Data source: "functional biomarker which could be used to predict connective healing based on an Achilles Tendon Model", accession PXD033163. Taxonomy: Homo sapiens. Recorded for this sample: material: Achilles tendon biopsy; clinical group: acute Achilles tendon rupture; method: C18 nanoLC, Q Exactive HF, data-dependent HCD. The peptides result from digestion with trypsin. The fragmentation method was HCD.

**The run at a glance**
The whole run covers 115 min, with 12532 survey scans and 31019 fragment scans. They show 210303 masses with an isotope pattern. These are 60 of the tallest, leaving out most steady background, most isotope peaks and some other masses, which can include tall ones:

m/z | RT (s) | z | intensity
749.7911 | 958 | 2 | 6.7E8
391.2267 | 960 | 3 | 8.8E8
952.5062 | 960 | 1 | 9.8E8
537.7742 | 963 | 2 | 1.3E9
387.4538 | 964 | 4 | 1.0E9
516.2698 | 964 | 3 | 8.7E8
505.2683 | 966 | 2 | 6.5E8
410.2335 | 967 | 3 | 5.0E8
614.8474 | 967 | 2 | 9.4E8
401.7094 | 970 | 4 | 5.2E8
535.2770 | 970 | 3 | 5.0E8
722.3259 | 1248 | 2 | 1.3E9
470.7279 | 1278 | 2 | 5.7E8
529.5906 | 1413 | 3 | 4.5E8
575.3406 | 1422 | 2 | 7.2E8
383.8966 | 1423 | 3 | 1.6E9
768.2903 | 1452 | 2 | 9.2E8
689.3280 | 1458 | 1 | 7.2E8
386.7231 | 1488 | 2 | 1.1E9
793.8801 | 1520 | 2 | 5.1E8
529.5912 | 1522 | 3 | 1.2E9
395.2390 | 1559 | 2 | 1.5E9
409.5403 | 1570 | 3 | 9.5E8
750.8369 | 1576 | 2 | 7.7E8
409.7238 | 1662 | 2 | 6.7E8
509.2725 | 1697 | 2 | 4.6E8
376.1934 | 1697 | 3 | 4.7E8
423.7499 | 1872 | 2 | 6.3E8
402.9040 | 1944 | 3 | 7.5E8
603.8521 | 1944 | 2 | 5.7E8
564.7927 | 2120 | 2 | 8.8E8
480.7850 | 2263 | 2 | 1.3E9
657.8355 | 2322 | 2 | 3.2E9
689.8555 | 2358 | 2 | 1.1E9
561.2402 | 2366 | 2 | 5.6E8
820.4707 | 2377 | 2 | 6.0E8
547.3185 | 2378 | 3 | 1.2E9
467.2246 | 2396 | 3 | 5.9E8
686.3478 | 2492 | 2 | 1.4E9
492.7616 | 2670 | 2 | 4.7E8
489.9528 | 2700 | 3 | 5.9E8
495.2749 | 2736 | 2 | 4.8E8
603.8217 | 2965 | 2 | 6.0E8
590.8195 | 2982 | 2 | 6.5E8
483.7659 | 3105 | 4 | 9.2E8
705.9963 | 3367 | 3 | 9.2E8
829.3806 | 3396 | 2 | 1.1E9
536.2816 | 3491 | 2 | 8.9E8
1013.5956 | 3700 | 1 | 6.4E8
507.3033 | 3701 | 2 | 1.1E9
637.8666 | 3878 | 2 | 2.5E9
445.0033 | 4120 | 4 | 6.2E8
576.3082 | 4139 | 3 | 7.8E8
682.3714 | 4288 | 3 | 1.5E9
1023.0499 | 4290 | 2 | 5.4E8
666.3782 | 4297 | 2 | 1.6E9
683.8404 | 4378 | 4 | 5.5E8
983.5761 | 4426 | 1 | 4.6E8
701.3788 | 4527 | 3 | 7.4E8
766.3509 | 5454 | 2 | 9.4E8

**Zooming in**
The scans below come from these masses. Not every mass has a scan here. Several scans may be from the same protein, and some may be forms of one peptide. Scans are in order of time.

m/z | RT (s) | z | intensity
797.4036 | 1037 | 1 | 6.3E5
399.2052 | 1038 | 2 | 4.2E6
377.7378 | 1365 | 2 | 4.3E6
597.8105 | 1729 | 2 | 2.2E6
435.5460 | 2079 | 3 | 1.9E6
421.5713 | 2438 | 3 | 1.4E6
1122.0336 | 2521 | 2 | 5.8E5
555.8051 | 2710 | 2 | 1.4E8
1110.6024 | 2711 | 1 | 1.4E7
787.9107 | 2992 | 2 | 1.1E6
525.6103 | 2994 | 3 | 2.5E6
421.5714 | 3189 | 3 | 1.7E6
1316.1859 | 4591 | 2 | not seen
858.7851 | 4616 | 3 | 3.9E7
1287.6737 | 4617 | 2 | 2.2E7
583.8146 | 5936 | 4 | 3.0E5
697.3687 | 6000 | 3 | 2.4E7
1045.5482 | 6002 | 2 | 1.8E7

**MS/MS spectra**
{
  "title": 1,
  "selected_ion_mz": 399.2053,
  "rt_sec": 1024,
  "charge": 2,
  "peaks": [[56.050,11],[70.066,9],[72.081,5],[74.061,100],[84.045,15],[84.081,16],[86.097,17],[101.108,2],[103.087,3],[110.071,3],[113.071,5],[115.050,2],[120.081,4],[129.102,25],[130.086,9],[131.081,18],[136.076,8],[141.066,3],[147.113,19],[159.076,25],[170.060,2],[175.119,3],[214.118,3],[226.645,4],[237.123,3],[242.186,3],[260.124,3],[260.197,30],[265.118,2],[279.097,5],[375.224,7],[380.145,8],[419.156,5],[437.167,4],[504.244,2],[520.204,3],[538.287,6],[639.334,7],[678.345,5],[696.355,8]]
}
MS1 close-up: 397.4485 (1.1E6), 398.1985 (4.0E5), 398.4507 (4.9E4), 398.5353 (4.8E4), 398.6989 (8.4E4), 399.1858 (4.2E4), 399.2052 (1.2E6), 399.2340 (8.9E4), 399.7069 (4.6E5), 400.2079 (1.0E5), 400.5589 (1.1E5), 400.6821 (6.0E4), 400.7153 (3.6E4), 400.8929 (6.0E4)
Candidate: TGTYDLK, almost certain, 99%
Peak annotations:
74.061,a1
260.197,y2
159.076,b2
129.102,y1-18
147.113,y1
131.081,a2
86.097,immonium L/I
84.081,immonium K-17
130.086,y1-17
696.355,y6
136.076,immonium Y
380.145,int. TYD
375.224,y3
639.334,y5
538.287,y4
678.345,y6-18
279.097,int. YD
437.167,int. GTYD
141.066,b2-18
242.186,y2-18
237.123,int. TY-28
520.204,b5-18
260.124,b3
265.118,int. TY
101.108,immonium K

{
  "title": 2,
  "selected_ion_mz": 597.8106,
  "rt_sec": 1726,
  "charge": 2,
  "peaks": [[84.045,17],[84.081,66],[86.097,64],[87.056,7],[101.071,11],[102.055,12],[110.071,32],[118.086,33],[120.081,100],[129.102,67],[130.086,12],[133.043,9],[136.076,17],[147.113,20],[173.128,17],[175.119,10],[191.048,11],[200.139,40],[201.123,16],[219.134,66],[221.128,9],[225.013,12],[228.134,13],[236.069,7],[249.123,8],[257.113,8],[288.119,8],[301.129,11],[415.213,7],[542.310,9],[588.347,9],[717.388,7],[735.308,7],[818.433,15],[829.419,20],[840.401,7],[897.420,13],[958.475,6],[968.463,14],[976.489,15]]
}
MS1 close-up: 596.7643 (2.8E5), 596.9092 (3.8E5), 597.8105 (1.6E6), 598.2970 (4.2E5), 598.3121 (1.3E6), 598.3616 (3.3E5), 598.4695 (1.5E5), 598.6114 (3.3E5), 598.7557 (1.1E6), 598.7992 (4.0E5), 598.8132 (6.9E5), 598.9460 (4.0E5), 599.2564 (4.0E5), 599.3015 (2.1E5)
Candidate: KLYHSEAFTV, more likely than not, 80%
Peak annotations:
120.081,immonium F
84.081,immonium K-17
219.134,y2
86.097,immonium L/I
118.086,y1
110.071,immonium H
829.419,b7
136.076,immonium Y
84.045,immonium E-18
201.123,y2-18
976.489,b8
102.055,immonium E
301.129,int. YH
542.310,b4
221.128,int. FT-28
249.123,int. FT
288.119,int. SEA
415.213,b7(2+)
958.475,b8-18

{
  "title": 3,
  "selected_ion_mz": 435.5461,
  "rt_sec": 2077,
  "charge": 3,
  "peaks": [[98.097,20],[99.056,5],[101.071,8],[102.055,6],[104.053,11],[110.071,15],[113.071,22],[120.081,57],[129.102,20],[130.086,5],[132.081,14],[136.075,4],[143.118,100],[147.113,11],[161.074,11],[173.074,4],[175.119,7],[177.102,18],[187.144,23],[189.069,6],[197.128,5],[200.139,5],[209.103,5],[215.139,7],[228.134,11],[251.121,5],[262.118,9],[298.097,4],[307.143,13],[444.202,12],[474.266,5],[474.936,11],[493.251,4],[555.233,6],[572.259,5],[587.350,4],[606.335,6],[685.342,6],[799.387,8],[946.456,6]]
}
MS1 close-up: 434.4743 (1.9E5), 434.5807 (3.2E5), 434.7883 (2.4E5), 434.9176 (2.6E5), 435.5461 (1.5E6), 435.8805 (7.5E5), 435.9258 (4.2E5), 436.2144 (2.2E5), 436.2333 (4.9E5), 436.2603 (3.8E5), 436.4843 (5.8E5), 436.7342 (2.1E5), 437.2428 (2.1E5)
Candidate: (cam)-LGMFNIQHC(cam)K, more likely than not, 70%
Peak annotations:
143.118,a1
120.081,immonium F
129.102,y1-18
110.071,immonium H
307.143,y2
444.202,y3
104.053,immonium M
228.134,b2
147.113,y1
161.074,int. GM-28
262.118,int. FN
799.387,y6
101.071,immonium Q
555.233,y4-17
189.069,int. GM
946.456,y7
685.342,y5
130.086,y1-17
572.259,y4
200.139,a2
493.251,int. NIQH
298.097,int. HC(cam)

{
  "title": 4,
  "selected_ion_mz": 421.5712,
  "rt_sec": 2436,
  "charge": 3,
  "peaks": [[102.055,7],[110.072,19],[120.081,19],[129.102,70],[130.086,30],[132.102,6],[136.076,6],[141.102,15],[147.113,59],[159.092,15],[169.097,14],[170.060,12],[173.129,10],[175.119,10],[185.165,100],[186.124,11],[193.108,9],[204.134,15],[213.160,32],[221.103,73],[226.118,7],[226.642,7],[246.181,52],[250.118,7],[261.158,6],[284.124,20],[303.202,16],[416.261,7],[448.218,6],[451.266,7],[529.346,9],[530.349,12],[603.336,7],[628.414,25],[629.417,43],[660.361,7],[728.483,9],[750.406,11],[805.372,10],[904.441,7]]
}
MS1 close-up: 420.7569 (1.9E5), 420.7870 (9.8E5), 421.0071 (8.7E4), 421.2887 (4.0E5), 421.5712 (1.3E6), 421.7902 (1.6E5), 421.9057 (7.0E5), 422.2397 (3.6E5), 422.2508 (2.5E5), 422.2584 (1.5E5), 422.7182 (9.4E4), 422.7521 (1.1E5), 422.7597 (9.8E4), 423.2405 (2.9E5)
Candidate: LVDK(cam)FLEDVK, less likely, 35%; (cam)-LVDKFLEDVK, less likely, 20%; LVD(cam)KFLEDVK, less likely, 20%
Peak annotations under the best match:
185.165,a2
129.102,y1-18
147.113,y1
246.181,y2
213.160,b2
130.086,y1-17
120.081,immonium F
750.406,y6
603.336,y5
102.055,immonium E
448.218,int. DK(cam)F

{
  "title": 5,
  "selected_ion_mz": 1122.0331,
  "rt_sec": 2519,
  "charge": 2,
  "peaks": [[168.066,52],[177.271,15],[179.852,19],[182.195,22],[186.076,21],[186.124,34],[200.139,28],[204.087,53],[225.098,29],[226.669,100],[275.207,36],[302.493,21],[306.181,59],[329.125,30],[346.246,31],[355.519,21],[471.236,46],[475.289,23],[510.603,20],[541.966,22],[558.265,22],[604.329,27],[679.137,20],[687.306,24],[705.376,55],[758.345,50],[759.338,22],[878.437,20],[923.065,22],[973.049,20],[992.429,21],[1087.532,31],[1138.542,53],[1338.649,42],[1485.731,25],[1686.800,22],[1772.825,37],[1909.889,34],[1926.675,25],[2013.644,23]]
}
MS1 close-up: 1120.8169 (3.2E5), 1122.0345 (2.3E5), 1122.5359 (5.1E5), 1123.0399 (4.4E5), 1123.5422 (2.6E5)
Candidate: (cam)-LYHSEAFTVNFGDTEEAKK, more likely than not, 70%
Peak annotations:
306.181,a2
705.376,y6
1138.542,y10
758.345,b6
471.236,b3
1338.649,y12
1772.825,y16
275.207,y2
1909.889,y17
346.246,y3
1087.532,b9-18
225.098,int. HS
200.139,int. AK
604.329,y5
1485.731,y13
687.306,b5
475.289,y4
558.265,b4

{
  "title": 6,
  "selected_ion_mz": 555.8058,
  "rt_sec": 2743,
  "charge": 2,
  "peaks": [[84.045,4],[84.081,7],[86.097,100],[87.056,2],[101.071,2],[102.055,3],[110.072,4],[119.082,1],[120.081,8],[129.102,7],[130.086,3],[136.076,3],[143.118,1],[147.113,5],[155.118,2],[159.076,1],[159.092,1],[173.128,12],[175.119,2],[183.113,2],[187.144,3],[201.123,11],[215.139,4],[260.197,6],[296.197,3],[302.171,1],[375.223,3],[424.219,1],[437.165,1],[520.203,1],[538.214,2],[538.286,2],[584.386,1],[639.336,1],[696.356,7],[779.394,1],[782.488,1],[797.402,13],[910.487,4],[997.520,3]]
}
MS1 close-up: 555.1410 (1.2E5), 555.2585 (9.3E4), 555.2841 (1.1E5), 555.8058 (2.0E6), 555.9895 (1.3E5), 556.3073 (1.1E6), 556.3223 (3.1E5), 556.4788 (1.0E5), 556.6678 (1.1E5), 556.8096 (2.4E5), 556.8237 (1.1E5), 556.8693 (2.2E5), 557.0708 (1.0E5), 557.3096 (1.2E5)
Compared with scan 1, this peptide measures about 313.20 Da heavier. Shared peaks include that scan's y1, y2, y3, y4, y5 and y6.
Candidate: LSITGTYDLK, almost certain, 99%
Peak annotations:
86.097,immonium L/I
797.402,y7
173.128,a2
201.123,b2
696.356,y6
129.102,y1-18
84.081,immonium K-17
260.197,y2
147.113,y1
910.487,y8
215.139,int. IT
136.076,immonium Y
997.520,y9
296.197,b3-18
187.144,int. IT-28
130.086,y1-17
375.223,y3
183.113,b2-18
538.286,y4
437.165,int. GTYD
159.076,int. TG
302.171,int. SIT
779.394,y7-18
639.336,y5

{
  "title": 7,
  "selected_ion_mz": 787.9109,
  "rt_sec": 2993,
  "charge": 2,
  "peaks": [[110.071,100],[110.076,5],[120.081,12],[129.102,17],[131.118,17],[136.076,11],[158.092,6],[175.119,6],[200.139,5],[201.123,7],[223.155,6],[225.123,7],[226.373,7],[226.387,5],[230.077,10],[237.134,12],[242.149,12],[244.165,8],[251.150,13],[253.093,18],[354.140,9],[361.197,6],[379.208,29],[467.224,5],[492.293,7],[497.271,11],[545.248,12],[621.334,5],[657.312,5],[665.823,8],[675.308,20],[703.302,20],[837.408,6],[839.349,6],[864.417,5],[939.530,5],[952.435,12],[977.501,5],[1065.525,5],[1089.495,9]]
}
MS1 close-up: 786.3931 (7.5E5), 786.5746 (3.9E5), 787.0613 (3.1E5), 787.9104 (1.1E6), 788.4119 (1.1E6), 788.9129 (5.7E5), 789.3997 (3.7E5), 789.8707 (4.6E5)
Candidate: LQHLENELTHDII, almost certain, 99%
Peak annotations:
110.071,immonium H
379.208,b3
253.093,int. HD
251.150,int. HL
242.149,b2
497.271,y4
354.140,int. THD
665.823,b11(2+)
492.293,b4
225.123,b2-17
223.155,int. HL-28
361.197,b3-18
621.334,b5
977.501,b8
467.224,int. LTHD
1065.525,y9-18
864.417,b7
657.312,b11-17(2+)

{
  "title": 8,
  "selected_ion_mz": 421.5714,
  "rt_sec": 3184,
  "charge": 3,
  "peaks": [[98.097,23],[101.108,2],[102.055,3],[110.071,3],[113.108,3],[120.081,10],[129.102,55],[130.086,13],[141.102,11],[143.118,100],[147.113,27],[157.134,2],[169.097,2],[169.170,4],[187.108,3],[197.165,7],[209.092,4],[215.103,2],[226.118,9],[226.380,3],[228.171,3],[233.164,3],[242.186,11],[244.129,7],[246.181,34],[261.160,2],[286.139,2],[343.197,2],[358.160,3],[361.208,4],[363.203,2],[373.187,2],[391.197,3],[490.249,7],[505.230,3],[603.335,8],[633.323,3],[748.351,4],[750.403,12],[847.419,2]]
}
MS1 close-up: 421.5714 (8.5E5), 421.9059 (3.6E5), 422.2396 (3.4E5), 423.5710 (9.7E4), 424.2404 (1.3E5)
Candidate: (cam)-LVDKFLEDVK, more likely than not, 70%
Peak annotations:
143.118,a1
129.102,y1-18
246.181,y2
147.113,y1
130.086,y1-17
750.403,y6
242.186,a2
120.081,immonium F
603.335,y5
244.129,int. DK
490.249,y4
361.208,y3
228.171,y2-18
505.230,int. FLED
187.108,int. VD-28
391.197,int. DKF
358.160,int. LED
233.164,int. FL-28
102.055,immonium E
261.160,int. FL
215.103,int. VD
343.197,y3-18
101.108,immonium K

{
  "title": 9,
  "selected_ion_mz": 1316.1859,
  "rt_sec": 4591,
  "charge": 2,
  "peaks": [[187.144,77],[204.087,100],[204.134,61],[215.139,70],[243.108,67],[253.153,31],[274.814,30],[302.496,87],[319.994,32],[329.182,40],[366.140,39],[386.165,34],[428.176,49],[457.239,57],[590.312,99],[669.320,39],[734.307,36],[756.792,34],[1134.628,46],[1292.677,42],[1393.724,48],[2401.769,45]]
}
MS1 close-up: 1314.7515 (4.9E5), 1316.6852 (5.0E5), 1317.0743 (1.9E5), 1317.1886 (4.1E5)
Candidate: TLNQPDSQLQLTTGNGLFLSEGLK(cam), less likely, 25%; TLNQPDSQLQLTTGNGLFLSE(cam)GLK, less likely, 15%
Peak annotations under the best match:
590.312,y5
187.144,a2
215.139,b2
243.108,int. NQ
204.134,y1
457.239,b4
428.176,int. QPDS
1393.724,y13
1134.628,y10
1292.677,y12
329.182,b3
669.320,b6

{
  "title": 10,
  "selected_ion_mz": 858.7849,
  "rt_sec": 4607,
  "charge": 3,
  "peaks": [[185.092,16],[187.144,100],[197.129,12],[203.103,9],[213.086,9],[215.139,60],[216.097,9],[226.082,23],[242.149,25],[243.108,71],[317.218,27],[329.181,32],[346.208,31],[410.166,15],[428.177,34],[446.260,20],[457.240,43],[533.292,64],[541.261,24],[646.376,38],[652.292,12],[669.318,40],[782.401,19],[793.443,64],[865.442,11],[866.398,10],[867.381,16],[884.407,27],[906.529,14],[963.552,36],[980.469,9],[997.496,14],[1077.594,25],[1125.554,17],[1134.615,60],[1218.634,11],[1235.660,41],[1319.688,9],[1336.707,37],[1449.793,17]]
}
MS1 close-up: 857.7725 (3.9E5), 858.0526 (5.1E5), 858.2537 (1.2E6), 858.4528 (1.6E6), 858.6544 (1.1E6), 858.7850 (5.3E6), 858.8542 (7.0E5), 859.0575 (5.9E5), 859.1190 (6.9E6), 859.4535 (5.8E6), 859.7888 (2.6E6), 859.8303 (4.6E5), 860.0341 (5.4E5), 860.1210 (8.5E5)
Candidate: TLNQPDSQLQLTTGNGLFLSEGLK, almost certain, 99%
Peak annotations:
187.144,a2
243.108,int. NQ
533.292,y5
793.443,y7
1134.615,y11
215.139,b2
457.240,b4
1235.660,y12
669.318,b6
646.376,y6
1336.707,y13
963.552,y9
428.177,int. QPDS
329.181,b3
884.407,b8
317.218,y3
1077.594,y10
242.149,int. QL
541.261,int. PDSQL
446.260,y4
1449.793,y14
1125.554,b10
867.381,b8-17
185.092,int. PD-28
906.529,y8
997.496,b9
197.129,b2-18
652.292,b6-17
1218.634,y12-17
866.398,b8-18
216.097,int. SQ
213.086,int. PD
1319.688,y13-17
203.103,int. TT
980.469,b9-17

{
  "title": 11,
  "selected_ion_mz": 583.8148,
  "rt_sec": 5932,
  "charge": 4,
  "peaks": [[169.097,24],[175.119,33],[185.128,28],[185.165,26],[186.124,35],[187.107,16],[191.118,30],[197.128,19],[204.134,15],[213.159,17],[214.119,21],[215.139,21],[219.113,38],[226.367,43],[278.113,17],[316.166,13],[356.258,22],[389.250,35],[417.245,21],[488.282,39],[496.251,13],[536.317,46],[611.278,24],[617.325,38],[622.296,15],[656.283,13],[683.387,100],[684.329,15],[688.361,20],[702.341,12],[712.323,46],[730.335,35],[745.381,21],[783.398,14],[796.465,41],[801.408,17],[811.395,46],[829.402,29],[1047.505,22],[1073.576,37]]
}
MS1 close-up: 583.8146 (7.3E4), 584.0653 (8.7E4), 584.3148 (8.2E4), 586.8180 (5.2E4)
Candidate: ELDRDTVFALVNYIFFK(cam)GK, more likely than not, 75%
Peak annotations:
683.387,y5
712.323,b6-18
811.395,b7-18
536.317,y4
796.465,y6
219.113,int. FA
1073.576,y8
730.335,b6
186.124,y2-18
389.250,y3
191.118,int. FA-28
829.402,b7
185.128,int. AL
185.165,int. LV-28
611.278,b5-18
1047.505,b9
215.139,a2
214.119,int. VN
213.159,int. LV
278.113,int. NY
801.408,a7
187.107,y2-17
204.134,y2
496.251,b4-18
702.341,a6

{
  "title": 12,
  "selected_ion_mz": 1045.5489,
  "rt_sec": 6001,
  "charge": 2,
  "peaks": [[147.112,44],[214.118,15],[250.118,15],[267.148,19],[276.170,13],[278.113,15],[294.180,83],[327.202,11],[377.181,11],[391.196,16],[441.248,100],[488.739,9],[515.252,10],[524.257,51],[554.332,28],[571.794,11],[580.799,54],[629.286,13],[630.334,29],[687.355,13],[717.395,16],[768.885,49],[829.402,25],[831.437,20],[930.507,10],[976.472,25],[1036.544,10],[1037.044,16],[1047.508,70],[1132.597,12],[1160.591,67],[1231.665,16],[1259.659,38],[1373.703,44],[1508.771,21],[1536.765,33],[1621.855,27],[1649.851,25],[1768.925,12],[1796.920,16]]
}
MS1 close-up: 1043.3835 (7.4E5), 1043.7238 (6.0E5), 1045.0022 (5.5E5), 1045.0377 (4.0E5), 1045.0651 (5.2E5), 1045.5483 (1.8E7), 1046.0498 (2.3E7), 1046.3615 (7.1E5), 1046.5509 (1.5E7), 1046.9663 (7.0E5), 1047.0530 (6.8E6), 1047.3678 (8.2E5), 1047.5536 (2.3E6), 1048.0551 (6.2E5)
Candidate: ELDRDTVFALVNYIFFK, almost certain, 98%
Peak annotations:
441.248,y3
294.180,y2
1047.508,b9
1160.591,b10
580.799,b10(2+)
524.257,b9(2+)
768.885,b13(2+)
147.112,y1
1373.703,b12
1259.659,b11
1536.765,b13
630.334,b11(2+)
554.332,y4
1621.855,a14
829.402,b7
976.472,b8
1649.851,b14
1508.771,a13
831.437,y6
391.196,int. NYI
1037.044,precursor-17(2+)
1796.920,b15
717.395,y5
1231.665,a11
278.113,int. NY
214.118,int. VN
250.118,int. NY-28
687.355,b12(2+)
276.170,y2-18
629.286,b5
1768.925,a15
1132.597,a10
571.794,b10-18(2+)
327.202,int. LVN
377.181,int. VNY
1036.544,precursor-18(2+)
930.507,y7
515.252,b9-18(2+)
488.739,b8(2+)

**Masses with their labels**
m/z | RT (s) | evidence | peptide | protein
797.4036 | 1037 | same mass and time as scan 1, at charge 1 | TGTYDLK | SERPINA1
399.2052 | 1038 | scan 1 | TGTYDLK | SERPINA1
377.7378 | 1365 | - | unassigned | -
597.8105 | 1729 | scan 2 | KLYHSEAFTV (uncertain) | SERPINA1, if the peptide is right
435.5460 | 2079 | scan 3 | (cam)-LGMFNIQHC(cam)K (uncertain) | SERPINA1, if the peptide is right
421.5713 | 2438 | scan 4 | LVDK(cam)FLEDVK (only a guess) | SERPINA1, if the peptide is right
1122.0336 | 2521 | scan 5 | (cam)-LYHSEAFTVNFGDTEEAKK (uncertain) | SERPINA1, if the peptide is right
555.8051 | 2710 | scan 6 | LSITGTYDLK | SERPINA1
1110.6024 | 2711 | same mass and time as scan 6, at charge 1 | LSITGTYDLK | SERPINA1
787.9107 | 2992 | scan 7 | LQHLENELTHDII | SERPINA1
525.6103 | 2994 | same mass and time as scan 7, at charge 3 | LQHLENELTHDII | SERPINA1
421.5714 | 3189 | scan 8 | (cam)-LVDKFLEDVK (uncertain) | SERPINA1, if the peptide is right
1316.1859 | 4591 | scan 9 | TLNQPDSQLQLTTGNGLFLSEGLK(cam) (only a guess) | SERPINA1, if the peptide is right
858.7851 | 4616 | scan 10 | TLNQPDSQLQLTTGNGLFLSEGLK | SERPINA1
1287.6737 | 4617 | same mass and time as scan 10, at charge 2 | TLNQPDSQLQLTTGNGLFLSEGLK | SERPINA1
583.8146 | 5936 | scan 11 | ELDRDTVFALVNYIFFK(cam)GK (uncertain) | SERPINA1, if the peptide is right
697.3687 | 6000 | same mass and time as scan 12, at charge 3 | ELDRDTVFALVNYIFFK | SERPINA1
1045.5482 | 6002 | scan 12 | ELDRDTVFALVNYIFFK | SERPINA1

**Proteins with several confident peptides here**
- Scans 1, 6, 7, 10 and 12: 5 peptides of Alpha-1-antitrypsin (SERPINA1, P01009). These scans cover residues 126-149, 199-215, 284-296 and 315-324 of its 418 residues. Scans 2, 3, 4, 5, 8, 9 and 11 may belong here too.